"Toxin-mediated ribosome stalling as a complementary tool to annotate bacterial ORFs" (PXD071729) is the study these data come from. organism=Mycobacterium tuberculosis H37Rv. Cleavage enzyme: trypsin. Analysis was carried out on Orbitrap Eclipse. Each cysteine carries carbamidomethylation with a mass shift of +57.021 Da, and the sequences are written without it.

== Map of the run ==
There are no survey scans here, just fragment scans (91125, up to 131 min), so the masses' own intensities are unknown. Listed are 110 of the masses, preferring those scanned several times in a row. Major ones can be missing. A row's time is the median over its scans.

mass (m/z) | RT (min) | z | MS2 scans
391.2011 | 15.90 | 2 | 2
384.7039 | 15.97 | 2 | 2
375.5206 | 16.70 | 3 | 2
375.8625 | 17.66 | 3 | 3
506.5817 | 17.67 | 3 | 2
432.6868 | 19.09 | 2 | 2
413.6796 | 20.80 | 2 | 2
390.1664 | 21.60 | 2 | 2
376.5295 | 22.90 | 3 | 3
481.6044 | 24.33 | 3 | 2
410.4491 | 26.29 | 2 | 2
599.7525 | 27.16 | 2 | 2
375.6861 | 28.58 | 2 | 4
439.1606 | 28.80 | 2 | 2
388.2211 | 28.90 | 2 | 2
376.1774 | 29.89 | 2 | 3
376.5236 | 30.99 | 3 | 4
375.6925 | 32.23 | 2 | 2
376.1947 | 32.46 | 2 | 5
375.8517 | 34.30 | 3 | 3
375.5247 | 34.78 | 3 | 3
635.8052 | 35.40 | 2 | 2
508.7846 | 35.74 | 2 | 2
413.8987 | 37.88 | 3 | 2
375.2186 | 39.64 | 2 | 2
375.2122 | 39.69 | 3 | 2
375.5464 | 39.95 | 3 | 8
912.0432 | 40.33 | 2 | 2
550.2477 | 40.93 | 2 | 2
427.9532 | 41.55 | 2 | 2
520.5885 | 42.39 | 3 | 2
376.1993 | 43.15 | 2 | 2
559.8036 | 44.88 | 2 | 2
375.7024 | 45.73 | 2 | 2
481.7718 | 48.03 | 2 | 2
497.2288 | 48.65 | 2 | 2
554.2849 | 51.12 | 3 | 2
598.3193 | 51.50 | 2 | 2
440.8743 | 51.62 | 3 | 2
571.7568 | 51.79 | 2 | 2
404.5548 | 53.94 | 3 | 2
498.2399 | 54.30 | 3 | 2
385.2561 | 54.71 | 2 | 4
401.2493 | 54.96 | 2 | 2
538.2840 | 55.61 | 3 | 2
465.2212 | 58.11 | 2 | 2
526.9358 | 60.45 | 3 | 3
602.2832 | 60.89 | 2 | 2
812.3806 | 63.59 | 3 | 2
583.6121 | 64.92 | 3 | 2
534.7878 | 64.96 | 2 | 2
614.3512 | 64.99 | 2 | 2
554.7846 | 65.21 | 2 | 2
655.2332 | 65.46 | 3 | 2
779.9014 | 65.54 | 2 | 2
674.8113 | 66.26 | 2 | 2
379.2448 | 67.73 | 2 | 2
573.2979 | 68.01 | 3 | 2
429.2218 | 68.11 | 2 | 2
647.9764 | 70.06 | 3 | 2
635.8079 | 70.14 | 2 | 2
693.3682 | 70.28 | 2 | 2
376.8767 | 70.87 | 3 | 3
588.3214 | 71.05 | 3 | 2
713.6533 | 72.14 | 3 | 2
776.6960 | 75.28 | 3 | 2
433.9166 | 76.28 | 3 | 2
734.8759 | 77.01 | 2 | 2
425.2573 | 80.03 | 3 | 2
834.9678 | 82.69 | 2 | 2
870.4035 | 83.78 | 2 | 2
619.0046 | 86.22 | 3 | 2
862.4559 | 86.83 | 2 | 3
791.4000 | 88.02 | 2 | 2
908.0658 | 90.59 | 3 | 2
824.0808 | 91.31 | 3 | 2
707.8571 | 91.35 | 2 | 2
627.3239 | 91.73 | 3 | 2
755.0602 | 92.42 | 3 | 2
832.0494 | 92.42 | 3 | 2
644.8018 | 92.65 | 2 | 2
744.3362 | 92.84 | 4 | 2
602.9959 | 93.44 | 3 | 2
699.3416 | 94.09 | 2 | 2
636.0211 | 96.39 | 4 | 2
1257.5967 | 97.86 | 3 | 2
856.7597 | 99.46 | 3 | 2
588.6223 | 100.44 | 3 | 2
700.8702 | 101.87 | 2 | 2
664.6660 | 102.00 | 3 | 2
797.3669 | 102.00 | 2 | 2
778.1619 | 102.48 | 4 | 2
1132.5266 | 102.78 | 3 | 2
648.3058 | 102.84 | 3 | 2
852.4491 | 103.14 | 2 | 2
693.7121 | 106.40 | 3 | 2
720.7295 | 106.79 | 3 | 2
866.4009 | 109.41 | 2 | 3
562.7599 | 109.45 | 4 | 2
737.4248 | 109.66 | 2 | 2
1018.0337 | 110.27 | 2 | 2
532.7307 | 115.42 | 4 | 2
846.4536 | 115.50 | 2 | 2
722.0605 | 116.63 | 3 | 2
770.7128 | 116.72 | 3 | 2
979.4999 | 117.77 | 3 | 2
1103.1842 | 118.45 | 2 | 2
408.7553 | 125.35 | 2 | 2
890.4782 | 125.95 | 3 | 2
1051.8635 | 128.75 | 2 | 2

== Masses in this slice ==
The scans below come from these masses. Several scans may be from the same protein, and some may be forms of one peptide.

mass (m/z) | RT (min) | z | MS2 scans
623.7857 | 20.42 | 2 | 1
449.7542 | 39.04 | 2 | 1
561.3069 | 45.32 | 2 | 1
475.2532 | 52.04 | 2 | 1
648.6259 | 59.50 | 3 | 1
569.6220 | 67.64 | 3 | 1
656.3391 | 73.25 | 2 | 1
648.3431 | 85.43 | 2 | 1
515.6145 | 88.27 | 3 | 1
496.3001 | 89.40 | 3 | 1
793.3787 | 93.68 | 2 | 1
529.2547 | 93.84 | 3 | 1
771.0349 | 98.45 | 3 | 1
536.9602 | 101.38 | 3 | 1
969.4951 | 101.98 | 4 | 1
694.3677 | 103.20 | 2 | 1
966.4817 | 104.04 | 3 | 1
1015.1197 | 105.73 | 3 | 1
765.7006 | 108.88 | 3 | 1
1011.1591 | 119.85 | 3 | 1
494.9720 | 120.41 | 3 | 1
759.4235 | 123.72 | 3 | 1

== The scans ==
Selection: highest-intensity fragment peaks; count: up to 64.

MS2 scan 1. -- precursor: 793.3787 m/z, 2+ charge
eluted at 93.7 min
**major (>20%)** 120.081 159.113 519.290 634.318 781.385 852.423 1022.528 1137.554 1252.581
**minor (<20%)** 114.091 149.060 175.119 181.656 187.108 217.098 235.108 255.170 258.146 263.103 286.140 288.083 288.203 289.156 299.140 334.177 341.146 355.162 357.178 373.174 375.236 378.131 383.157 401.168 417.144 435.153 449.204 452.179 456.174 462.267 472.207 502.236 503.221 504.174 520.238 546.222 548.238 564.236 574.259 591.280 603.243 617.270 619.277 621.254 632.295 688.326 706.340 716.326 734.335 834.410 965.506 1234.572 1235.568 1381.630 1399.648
Peptide call: SVFDDGLAFDGSSIR
How sure: secure, 99%
Labelled peaks:
120.081 Imm-F
159.113 a2
175.119 y1
187.108 b2
235.108 FD-CO internal
263.103 FD internal
286.140 DGL internal
288.083 DDG internal
288.203 y2
334.177 b3
357.178 DGLA internal
375.236 y3
378.131 FDD internal
401.168 DDGL internal
435.153 FDDG internal
449.204 b4
462.267 y4
519.290 y5
546.222 b5-H2O
564.236 b5
603.243 b6-H2O
621.254 b6
634.318 y6
706.340 a7
716.326 b7-H2O
734.335 b7
781.385 y7
834.410 y8-H2O
852.423 y8
965.506 y9
1022.528 y10
1137.554 y11
1234.572 y12-H2O
1235.568 y12-H2O M+1
1252.581 y12
1381.630 y13-H2O
1399.648 y13

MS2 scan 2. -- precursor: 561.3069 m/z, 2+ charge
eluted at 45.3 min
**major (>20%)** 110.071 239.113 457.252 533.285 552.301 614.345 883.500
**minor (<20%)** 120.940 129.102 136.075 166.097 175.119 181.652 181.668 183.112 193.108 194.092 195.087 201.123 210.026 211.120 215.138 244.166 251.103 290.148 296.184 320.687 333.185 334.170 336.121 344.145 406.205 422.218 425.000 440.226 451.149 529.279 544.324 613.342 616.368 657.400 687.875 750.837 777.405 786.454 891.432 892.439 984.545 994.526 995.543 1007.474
Peptide call: HTPEIAQGLR
How sure: secure, 99%
Labelled peaks:
110.071 Imm-H
175.119 y1
211.120 a2
239.113 b2
544.324 y5
552.301 parent-H2O²⁺
657.400 y6
786.454 y7
883.500 y8
984.545 y9
Probably mixed in: LDDYGVPANR, charge 2, m/z 560.28; its peaks: b3 344.145, y4 457.252, y6 613.342, y8 891.432

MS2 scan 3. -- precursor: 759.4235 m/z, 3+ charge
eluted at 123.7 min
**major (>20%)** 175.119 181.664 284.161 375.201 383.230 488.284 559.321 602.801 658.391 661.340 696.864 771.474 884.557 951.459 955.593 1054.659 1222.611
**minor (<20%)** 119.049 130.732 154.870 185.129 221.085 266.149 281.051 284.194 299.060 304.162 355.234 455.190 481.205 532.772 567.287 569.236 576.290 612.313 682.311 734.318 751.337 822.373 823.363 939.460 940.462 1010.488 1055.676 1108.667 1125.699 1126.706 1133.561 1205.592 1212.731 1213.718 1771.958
Peptide call: SPVVPGANDNLSAVALLVALAER
How sure: secure, 99%
Labelled peaks:
175.119 y1
185.129 AL internal
266.149 b3-H2O
284.161 b3
304.162 y2
355.234 a4
375.201 y3
383.230 b4
455.190 PGAND internal
488.284 y4
559.321 y5
569.236 PGANDN internal
658.391 y6
771.474 y7
884.557 y8
951.459 b10
955.593 y9
1054.659 y10
1108.667 y11-NH3
1125.699 y11
1126.706 y11 M+1
1133.561 b12-H2O
1205.592 b13-NH3
1212.731 y12
1222.611 b13
1771.958 b19-NH3

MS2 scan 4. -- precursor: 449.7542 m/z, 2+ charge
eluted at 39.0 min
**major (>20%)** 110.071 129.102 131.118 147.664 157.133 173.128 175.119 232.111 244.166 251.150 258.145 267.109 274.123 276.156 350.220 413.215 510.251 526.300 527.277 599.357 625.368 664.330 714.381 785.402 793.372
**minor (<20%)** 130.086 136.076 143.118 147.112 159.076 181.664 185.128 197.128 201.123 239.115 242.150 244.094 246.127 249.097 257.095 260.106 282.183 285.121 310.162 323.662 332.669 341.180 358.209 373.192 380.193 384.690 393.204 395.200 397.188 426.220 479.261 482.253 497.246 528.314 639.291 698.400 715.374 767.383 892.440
Peptide call: LADAGLNPK
How sure: secure, 99%
Labelled peaks:
129.102 y1-H2O
130.086 y1-NH3
147.112 y1
157.133 a2
185.128 b2
242.150 AGL internal
244.094 DAG internal
244.166 y2
341.180 y3-NH3
358.209 y3
393.204 y8²⁺
528.314 y5
599.357 y6
714.381 y7
785.402 y8
Probably mixed in: LCVLHEK, charge 2, m/z 449.74; its peaks: b2 274.123, y2 276.156, b3 373.192, y3 413.215, y4 526.300, y5 625.368

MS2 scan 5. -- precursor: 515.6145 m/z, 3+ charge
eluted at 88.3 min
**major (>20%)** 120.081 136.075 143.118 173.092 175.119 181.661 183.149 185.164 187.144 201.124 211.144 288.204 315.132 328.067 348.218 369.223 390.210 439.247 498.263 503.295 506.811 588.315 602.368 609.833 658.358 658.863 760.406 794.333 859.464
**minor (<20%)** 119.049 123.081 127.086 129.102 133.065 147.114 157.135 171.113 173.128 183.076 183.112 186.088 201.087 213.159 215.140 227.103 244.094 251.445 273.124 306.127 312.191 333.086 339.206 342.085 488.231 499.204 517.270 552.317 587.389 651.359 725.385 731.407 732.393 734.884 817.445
Peptide call: AATTDLLGAEVIGSAR
How sure: probable, 90%
Labelled peaks:
175.119 y1
390.210 y4
503.295 y5
602.368 y6
651.359 y13²⁺
725.385 b8-H2O
731.407 y7
859.464 y9

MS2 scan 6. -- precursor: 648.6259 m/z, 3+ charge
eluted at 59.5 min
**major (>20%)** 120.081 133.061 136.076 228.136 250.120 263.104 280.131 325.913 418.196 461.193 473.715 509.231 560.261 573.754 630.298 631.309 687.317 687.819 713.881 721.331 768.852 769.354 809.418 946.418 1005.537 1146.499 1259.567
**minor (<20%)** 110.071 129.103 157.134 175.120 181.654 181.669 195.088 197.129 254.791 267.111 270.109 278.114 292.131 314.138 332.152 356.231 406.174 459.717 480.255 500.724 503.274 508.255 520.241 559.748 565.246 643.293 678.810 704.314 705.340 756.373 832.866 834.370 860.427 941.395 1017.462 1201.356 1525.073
Peptide call: GHHEVGSGGQAEINYQFN
How sure: secure, 99%
Labelled peaks:
110.071 Imm-H
120.081 Imm-F
133.061 y1
136.076 Imm-Y
195.088 b2
228.136 IN internal
250.120 NY-CO internal
263.104 y2-NH3
267.111 HE internal
278.114 NY internal
280.131 y2
292.131 YQ internal
314.138 b3-H2O
332.152 b3
406.174 NYQ internal
461.193 b4
473.715 b10²⁺
500.724 b11-NH3²⁺
509.231 b11²⁺
520.241 EINY internal
560.261 b5
565.246 b12-NH3²⁺
573.754 b12²⁺
630.298 b13²⁺
678.810 b14-NH3²⁺
687.317 b14²⁺
687.819 b14²⁺ M+1
704.314 b7
768.852 b15²⁺
769.354 b15²⁺ M+1
946.418 b10
1017.462 b11
1146.499 b12
1259.567 b13

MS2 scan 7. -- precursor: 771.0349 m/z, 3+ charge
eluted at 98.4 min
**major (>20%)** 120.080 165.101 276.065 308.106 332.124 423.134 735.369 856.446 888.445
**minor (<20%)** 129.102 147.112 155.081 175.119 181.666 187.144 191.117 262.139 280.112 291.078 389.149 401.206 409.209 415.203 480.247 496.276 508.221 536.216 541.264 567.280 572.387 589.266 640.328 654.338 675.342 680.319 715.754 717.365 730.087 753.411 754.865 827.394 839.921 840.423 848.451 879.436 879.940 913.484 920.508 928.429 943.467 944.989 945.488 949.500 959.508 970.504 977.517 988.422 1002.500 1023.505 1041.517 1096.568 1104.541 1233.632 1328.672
Peptide call: FCDLPGIM[Oxidation]QHFTIPASAFDK
How sure: secure, 99%
Labelled peaks:
120.080 Imm-F
129.102 y1-H2O
147.112 y1
155.081 PG internal
262.139 y2
276.065 CD internal
280.112 a2
308.106 b2
389.149 CDL internal
409.209 y3
415.203 PGIM[Oxidation] internal
423.134 b3
480.247 y4
508.221 a4
536.216 b4
567.280 y5
589.266 PASAFD internal
680.319 PGIM[Oxidation]QH internal
717.365 y7-H2O
735.369 y7
754.865 y13²⁺
839.921 y15²⁺
840.423 y15²⁺ M+1
848.451 y8
856.446 y16-CH4SO²⁺
879.436 y16-H2O²⁺
879.940 y16-NH3²⁺
888.445 y16²⁺
944.989 y17²⁺
945.488 y17²⁺ M+1
949.500 y9
970.504 y18-CH4SO²⁺
1002.500 y18²⁺
1096.568 y10
1233.632 y11

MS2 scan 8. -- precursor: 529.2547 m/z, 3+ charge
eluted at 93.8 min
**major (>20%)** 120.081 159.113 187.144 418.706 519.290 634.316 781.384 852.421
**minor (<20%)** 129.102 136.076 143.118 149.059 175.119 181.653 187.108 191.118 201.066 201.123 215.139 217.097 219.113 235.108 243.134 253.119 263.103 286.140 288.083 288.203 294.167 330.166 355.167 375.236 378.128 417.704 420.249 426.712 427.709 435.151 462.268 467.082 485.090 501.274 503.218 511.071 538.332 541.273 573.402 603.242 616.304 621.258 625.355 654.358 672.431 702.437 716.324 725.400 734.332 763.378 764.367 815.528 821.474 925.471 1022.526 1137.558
The same neutral mass as scan 1, at another charge and at about the same time. Shared peaks include scan 1's y3, y4, y5, y6, y7, y8, y10 and y11.
Peptide call: SVFDDGLAFDGSSIR
How sure: secure, 99%
Labelled peaks:
120.081 Imm-F
159.113 a2
175.119 y1
187.108 b2
191.118 AF-CO internal
201.123 SI internal
219.113 AF internal
235.108 FD-CO internal
263.103 FD internal
286.140 DGL internal
288.083 DDG internal
288.203 y2
375.236 y3
378.128 FDD internal
426.712 y8²⁺
435.151 FDDG internal
462.268 y4
501.274 y5-H2O
519.290 y5
603.242 b6-H2O
616.304 y6-H2O
621.258 b6
634.316 y6
716.324 b7-H2O
734.332 b7
763.378 y7-H2O
781.384 y7
852.421 y8
1022.526 y10
1137.558 y11

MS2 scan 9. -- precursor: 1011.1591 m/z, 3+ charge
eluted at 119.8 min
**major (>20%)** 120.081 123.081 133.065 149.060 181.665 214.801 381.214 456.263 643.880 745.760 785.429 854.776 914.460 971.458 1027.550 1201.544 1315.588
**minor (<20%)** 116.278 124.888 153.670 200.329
Peptide call: LEADHEYLTEGGVFTNDLIETW[Trp->Kynurenin]ISFK
How sure: uncertain, 40%
Labelled peaks:
120.081 Imm-F
381.214 y3
785.429 y6
914.460 y7
971.458 b8
1027.550 y8
1201.544 b10
1315.588 b12

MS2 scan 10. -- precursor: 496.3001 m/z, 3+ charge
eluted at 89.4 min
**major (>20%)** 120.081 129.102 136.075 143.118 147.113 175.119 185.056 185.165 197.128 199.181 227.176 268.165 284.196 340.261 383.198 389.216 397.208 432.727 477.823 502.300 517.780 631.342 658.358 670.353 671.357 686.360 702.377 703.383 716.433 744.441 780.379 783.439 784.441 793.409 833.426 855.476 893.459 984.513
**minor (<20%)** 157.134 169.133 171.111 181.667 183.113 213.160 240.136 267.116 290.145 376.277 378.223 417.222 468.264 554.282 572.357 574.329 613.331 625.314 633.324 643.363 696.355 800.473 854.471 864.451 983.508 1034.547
Peptide call: LLILGLAPAAHGANR
How sure: secure, 99%
Labelled peaks:
175.119 y1
199.181 a2
227.176 b2
240.136 APA internal
284.196 ILG internal
340.261 b3
397.208 y8²⁺
417.222 y4
432.727 y9²⁺
517.780 y11²⁺
554.282 y5
574.329 y12²⁺
625.314 y6
696.355 y7
793.409 y8
864.451 y9
1034.547 y11
Probably mixed in: GIVRDELAEIVDR, charge 3, m/z 495.61; its peaks: b2 171.111, y2 290.145, y3 389.216, y4 502.300, y5 631.342, b6 670.353, y6 702.377, b7 783.439, b8 854.471

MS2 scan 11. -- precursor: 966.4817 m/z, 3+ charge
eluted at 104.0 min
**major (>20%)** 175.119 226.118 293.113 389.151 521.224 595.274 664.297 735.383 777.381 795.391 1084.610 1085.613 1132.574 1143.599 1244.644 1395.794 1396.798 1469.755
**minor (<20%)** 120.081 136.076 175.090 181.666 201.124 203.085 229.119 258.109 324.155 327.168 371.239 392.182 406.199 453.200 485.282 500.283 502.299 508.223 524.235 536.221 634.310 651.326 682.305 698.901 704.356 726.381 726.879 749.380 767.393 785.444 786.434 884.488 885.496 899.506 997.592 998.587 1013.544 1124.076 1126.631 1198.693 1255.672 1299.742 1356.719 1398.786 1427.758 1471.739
Peptide call: DLYELPPEEAASIPQTPTQLSDVIDR
How sure: probable, 90%
Labelled peaks:
136.076 Imm-Y
175.119 y1
201.124 a2
229.119 b2
324.155 PPE internal
327.168 PQT internal
392.182 b3
406.199 LYE internal
453.200 PPEE internal
502.299 y4
521.224 b4
524.235 PPEEA internal
595.274 PPEEAA internal
634.310 b5
704.356 y6
726.381 y13-H2O²⁺
726.879 y13-H2O²⁺ M+1
735.383 y13²⁺
1132.574 y21²⁺
1143.599 y10
1244.644 y11
1469.755 y13
Probably mixed in: MAADFPTISLVNSVNPVR, charge 2, m/z 966.01; its peaks: b2 203.085, y3 371.239, b4 389.151, y4 485.282, b5 536.221, y8 884.488, y10 1084.610, y13 1395.794

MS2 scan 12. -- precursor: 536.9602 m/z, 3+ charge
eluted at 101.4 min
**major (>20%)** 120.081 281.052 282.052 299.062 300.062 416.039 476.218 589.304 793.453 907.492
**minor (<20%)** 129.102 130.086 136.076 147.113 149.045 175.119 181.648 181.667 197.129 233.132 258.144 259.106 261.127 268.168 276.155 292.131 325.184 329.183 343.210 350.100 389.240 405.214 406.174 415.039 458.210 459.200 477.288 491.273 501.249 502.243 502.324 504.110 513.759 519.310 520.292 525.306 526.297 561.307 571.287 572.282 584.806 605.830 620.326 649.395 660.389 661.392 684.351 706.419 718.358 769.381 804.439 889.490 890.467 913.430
Peptide call: M[Oxidation]LTNLINSGFILEK
How sure: secure, 99%
Labelled peaks:
120.081 Imm-F
129.102 y1-H2O
130.086 y1-NH3
147.113 y1
197.129 b2-CH4SO
233.132 a2
258.144 y2-H2O
259.106 NSG internal
261.127 b2
276.155 y2
292.131 SGF internal
329.183 LTN internal
389.240 y3
405.214 SGFI internal
406.174 NSGF internal
458.210 b4-H2O
476.218 b4
502.324 y4
525.306 b5-CH4SO
561.307 a5
571.287 b5-H2O
572.282 b5-NH3
589.304 b5
649.395 y5
706.419 y6
793.453 y7
889.490 y8-H2O
890.467 y8-NH3
907.492 y8

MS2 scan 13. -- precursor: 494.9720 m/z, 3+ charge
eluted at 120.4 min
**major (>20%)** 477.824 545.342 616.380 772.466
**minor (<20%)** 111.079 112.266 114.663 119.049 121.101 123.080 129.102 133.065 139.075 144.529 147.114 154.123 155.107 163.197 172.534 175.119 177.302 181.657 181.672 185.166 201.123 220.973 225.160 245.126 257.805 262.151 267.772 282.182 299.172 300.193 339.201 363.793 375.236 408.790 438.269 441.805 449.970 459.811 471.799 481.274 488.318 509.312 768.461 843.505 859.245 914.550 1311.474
Peptide call: LSVIGVAAGVAGLLSR
How sure: secure, 99%
Labelled peaks:
175.119 y1
201.123 b2
245.126 y2-NH3
262.151 y2
282.182 b3-H2O
299.172 GVAA internal
300.193 b3
375.236 y3
488.318 y4
545.342 y5
616.380 y6
768.461 b9
772.466 y8
843.505 y9
914.550 y10

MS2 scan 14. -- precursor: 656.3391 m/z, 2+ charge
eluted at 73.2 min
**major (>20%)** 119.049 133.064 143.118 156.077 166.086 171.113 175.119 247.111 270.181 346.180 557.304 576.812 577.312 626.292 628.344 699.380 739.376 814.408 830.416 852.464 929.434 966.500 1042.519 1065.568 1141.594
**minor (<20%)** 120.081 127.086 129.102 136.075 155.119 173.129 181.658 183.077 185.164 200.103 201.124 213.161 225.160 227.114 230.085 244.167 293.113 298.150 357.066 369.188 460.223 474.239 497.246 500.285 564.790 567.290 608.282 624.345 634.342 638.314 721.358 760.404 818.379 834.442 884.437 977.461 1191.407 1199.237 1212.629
Peptide call: VM[Oxidation]VNIIEQAAAH
How sure: secure, 99%
Labelled peaks:
156.077 y1
227.114 y2
247.111 b2
298.150 y3
346.180 b3
369.188 y4
460.223 b4
474.239 M[Oxidation]VNI internal
497.246 y5
608.282 y6-H2O
624.345 parent-CH4SO²⁺
626.292 y6
721.358 y7-H2O
739.376 y7
834.442 y8-H2O
852.464 y8
966.500 y9
1065.568 y10
Probably mixed in: VAVLDDAAGPLDR, charge 2, m/z 656.35; its peaks: b2 171.113, y1 175.119, b3 270.181, y4 500.285, y5 557.304, y6 628.344, y7 699.380, y8 814.408, y9 929.434, y10 1042.519, y12 1212.629

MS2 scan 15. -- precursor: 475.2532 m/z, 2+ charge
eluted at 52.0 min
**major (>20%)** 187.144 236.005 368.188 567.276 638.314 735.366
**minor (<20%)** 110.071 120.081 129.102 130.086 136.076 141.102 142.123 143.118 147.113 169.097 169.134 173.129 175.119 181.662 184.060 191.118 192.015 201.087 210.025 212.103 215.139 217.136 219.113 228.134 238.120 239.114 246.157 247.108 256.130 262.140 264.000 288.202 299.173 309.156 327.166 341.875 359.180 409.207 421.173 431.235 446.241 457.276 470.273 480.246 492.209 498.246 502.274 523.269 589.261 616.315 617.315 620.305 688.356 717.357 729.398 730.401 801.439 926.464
Against scan 7, this peptide measures about 1361.59 Da lighter. The peaks in common include that scan's y1, y2, y3, y4, y5 and y7.
Peptide call: TIPASAFDK
How sure: secure, 99%
Labelled peaks:
120.081 Imm-F
129.102 y1-H2O
130.086 y1-NH3
141.102 PA-CO internal
147.113 y1
169.097 PA internal
187.144 a2
191.118 AF-CO internal
215.139 b2
219.113 AF internal
238.120 PAS-H2O internal
256.130 PAS internal
262.140 y2
327.166 PASA internal
359.180 y7-H2O²⁺
368.188 y7²⁺
409.207 y3
421.173 SAFD internal
480.246 y4
567.276 y5
589.261 PASAFD internal
620.305 y6-H2O
638.314 y6
717.357 y7-H2O
735.366 y7

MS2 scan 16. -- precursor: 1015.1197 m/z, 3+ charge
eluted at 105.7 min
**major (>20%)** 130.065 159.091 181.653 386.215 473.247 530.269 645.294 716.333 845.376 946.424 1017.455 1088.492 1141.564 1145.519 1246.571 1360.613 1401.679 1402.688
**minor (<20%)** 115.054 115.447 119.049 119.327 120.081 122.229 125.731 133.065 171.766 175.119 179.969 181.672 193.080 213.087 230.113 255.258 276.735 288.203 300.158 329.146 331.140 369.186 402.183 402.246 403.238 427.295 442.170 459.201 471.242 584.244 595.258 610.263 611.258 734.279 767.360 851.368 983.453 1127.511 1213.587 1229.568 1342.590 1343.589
Peptide call: ANGSFYEVDAISGWWNTGAATEADGSPNR
How sure: probable, 90%
Labelled peaks:
120.081 Imm-F
159.091 Imm-W
175.119 y1
230.113 TGA internal
300.158 DAI internal
331.140 SGW internal
369.186 y3-NH3
386.215 y3
459.201 b5-H2O
473.247 y4
530.269 y5
645.294 y6
716.333 y7
845.376 y8
946.424 y9
1017.455 y10
1088.492 y11
1127.511 y12-H2O
1145.519 y12
1246.571 y13
1342.590 y14-H2O
1343.589 y14-NH3
1360.613 y14

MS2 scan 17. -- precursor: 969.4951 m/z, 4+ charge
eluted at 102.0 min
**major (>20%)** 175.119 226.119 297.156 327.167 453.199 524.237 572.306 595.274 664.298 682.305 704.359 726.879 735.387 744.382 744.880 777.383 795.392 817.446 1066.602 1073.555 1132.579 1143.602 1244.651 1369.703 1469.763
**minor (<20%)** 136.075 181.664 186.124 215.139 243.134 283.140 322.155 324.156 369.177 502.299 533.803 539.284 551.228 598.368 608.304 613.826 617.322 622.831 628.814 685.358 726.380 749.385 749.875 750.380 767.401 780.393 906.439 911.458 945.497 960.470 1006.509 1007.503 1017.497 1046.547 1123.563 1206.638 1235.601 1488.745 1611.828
Against scan 11, the neutral mass is about 977.53 Da heavier. Shared peaks include scan 11's y1, y4, y6, y10, y11, y13, y13²⁺ and y21²⁺. Shifted by that mass: scan 11's b2 to 1206.638 (b11 here), b3 to 1369.703 (b12 here), b5 to 1611.828 (b14 here).
Peptide call: IEPQAPVDKDLYELPPEEAASIPQTPTQLSDVIDR
How sure: probable, 90%
Labelled peaks:
136.075 Imm-Y
175.119 y1
215.139 a2
226.119 PQ internal
243.134 b2
297.156 PQA internal
324.156 PPE internal
327.167 PQT internal
453.199 PPEE internal
502.299 y4
524.237 PPEEA internal
539.284 b5
572.306 y10²⁺
595.274 PPEEAA internal
608.304 PQAPVD internal
613.826 y11-H2O²⁺
617.322 y5
622.831 y11²⁺
685.358 b12²⁺
704.359 y6
726.380 y13-H2O²⁺
726.879 y13-NH3²⁺
735.387 y13²⁺
749.875 b13²⁺
750.380 b13²⁺ M+1
817.446 y7
945.497 y8
1046.547 y9
1123.563 y21-H2O²⁺
1132.579 y21²⁺
1143.602 y10
1206.638 b11
1244.651 y11
1369.703 b12
1469.763 y13
1611.828 b14

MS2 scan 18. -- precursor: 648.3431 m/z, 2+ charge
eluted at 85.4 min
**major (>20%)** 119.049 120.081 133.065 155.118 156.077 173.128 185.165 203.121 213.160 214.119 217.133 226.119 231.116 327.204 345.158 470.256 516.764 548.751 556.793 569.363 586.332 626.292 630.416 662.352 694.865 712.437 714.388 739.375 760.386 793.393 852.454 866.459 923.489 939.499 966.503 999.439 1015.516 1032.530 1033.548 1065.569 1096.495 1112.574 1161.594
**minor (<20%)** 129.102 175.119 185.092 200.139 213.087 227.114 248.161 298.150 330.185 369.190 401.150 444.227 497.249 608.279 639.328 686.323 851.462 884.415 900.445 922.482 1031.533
Against scan 14, this peptide measures about 15.99 Da lighter. Shared peaks include scan 14's y3, y4, y5, y6, y7, y8, y9 and y10. Shifted by that mass: scan 14's b2 to 231.116, b3 to 330.185, b4 to 444.227.
Peptide call: VMVNIIEQAAAH
How sure: secure, 99%
Labelled peaks:
156.077 y1
203.121 a2
214.119 AAA internal
227.114 y2
231.116 b2
298.150 y3
327.204 VNI internal
330.185 b3
345.158 MVN internal
369.190 y4
444.227 b4
497.249 y5
608.279 y6-H2O
626.292 y6
639.328 parent-H2O²⁺
739.375 y7
852.454 y8
966.503 y9
1065.569 y10

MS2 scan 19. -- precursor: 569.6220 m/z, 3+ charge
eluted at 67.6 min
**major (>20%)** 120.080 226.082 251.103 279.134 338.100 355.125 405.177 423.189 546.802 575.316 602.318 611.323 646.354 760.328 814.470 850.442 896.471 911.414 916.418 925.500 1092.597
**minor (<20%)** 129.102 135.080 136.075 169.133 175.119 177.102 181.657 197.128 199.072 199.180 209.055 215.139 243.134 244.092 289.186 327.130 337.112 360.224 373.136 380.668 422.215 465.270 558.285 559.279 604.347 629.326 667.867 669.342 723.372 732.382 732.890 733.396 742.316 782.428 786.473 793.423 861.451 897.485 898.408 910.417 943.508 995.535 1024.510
Peptide call: ENEIEPVNIRPHPY
How sure: secure, 99%
Labelled peaks:
136.075 Imm-Y
226.082 b2-H2O
244.092 b2
279.134 y2
355.125 b3-H2O
373.136 b3
546.802 y9²⁺
602.318 y10-H2O²⁺
611.323 y10²⁺
667.867 y11²⁺
669.342 y5
723.372 y12-H2O²⁺
732.382 y12²⁺
732.890 y12²⁺ M+1
733.396 y12²⁺ M+2
782.428 y6
896.471 y7
995.535 y8
1092.597 y9

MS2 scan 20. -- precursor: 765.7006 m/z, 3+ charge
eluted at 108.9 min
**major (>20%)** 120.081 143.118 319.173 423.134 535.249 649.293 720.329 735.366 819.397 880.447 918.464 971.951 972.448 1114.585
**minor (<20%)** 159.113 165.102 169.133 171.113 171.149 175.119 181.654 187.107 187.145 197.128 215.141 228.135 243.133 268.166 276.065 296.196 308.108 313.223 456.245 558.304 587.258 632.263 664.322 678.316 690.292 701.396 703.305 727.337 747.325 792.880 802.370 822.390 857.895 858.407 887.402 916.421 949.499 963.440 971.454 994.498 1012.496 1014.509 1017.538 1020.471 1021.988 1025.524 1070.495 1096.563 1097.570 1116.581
Compared with scan 7, this peptide measures about 16.00 Da lighter. The peaks in common include that scan's b2, b3, y7, y9 and y10. Shifted by that mass, divided by the ion's charge: that scan's y16²⁺ to 880.447, y18²⁺ to 994.498.
Peptide call: FCDLPGIMQHFTIPASAFDK
How sure: probable, 90%
Labelled peaks:
120.081 Imm-F
268.166 LPG internal
308.108 b2
423.134 b3
664.322 PGIMQH internal
690.292 b6
735.366 y7
880.447 y16²⁺
949.499 y9
994.498 y18²⁺
1096.563 y10
1097.570 y10 M+1

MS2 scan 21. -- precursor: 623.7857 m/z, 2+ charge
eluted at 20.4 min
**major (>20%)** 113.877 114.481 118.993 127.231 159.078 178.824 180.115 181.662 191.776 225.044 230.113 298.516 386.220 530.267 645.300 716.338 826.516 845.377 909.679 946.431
Compared with scan 16, this peptide measures about 1796.78 Da lighter. Recurring here: scan 16's y3, y5, y6, y7, y8 and y9.
Peptide call: TGAATEADGSPNR
How sure: secure, 99%
Labelled peaks:
159.078 b2
230.113 b3
386.220 y3
530.267 y5
645.300 y6
716.338 y7
845.377 y8
946.431 y9

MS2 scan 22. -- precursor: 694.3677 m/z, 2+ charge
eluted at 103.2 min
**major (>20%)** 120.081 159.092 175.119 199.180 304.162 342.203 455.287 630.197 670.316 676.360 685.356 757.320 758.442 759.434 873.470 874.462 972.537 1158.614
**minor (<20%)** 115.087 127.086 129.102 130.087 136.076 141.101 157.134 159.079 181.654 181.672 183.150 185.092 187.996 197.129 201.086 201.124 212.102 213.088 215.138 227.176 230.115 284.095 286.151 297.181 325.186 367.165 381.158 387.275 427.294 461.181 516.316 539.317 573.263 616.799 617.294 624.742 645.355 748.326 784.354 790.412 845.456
Peptide call: QTWVDLEELVR
How sure: secure, 99%
Labelled peaks:
159.092 Imm-W
175.119 y1
212.102 b2-H2O
213.088 b2-NH3
230.115 b2
342.203 ELV internal
387.275 y3
516.316 y4
645.355 y5
685.356 parent-H2O²⁺
758.442 y6
873.470 y7
972.537 y8
1158.614 y9

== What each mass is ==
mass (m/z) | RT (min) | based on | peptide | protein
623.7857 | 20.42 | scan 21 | TGAATEADGSPNR | glnA1
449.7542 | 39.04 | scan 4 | LADAGLNPK | amiA1
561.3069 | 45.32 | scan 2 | HTPEIAQGLR | argC
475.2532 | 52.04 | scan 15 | TIPASAFDK | glnA1
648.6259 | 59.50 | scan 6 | GHHEVGSGGQAEINYQFN | glnA1
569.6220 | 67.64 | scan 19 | ENEIEPVNIRPHPY | glnA1
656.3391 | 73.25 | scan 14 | VM[Oxidation]VNIIEQAAAH | amiA1
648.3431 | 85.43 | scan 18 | VMVNIIEQAAAH | amiA1
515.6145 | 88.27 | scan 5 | AATTDLLGAEVIGSAR | argC
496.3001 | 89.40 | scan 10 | LLILGLAPAAHGANR | udgB
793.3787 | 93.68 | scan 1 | SVFDDGLAFDGSSIR | glnA1
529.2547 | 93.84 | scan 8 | SVFDDGLAFDGSSIR | glnA1
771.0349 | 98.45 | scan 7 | FCDLPGIM[Oxidation]QHFTIPASAFDK | glnA1
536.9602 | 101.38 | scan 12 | M[Oxidation]LTNLINSGFILEK | glnA1
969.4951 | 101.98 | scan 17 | IEPQAPVDKDLYELPPEEAASIPQTPTQLSDVIDR | glnA1
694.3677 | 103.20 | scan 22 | QTWVDLEELVR | amiA1
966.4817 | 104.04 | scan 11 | DLYELPPEEAASIPQTPTQLSDVIDR | glnA1
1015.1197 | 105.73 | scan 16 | ANGSFYEVDAISGWWNTGAATEADGSPNR | glnA1
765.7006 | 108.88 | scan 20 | FCDLPGIMQHFTIPASAFDK | glnA1
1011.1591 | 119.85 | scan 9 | LEADHEYLTEGGVFTNDLIETW[Trp->Kynurenin]ISFK (only a guess) | glnA1, if the peptide is right
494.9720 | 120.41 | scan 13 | LSVIGVAAGVAGLLSR | Conserved protein (O06803)
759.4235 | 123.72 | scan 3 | SPVVPGANDNLSAVALLVALAER | Conserved protein (O06803)

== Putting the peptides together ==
- Scans 1, 6, 7, 8, 11, 12, 15, 16, 17, 19, 20 and 21: 10 peptides of Glutamine synthetase (glnA1, P9WN39). These scans cover residues 25-59, 148-176, 202-233, 395-429 and 457-470 of its 478 residues. Scan 9 may belong here too.
- Scans 2 and 5: 2 peptides of N-acetyl-gamma-glutamyl-phosphate reductase (argC, P9WPZ9). These scans cover residues 194-209 and 219-228 of its 352 residues.
- Scans 3 and 13: 2 peptides of Conserved protein (Rv1770, O06803). These scans cover residues 97-112 and 249-271 of its 428 residues.
- Scans 4, 14, 18 and 22: 3 peptides of Possible N-acyl-L-amino acid amidohydrolase AmiA1 (N-acyl-L-amino acid aminohydrolase) (amiA1, L7N663). These scans cover residues 46-54, 265-275 and 378-389 of its 389 residues.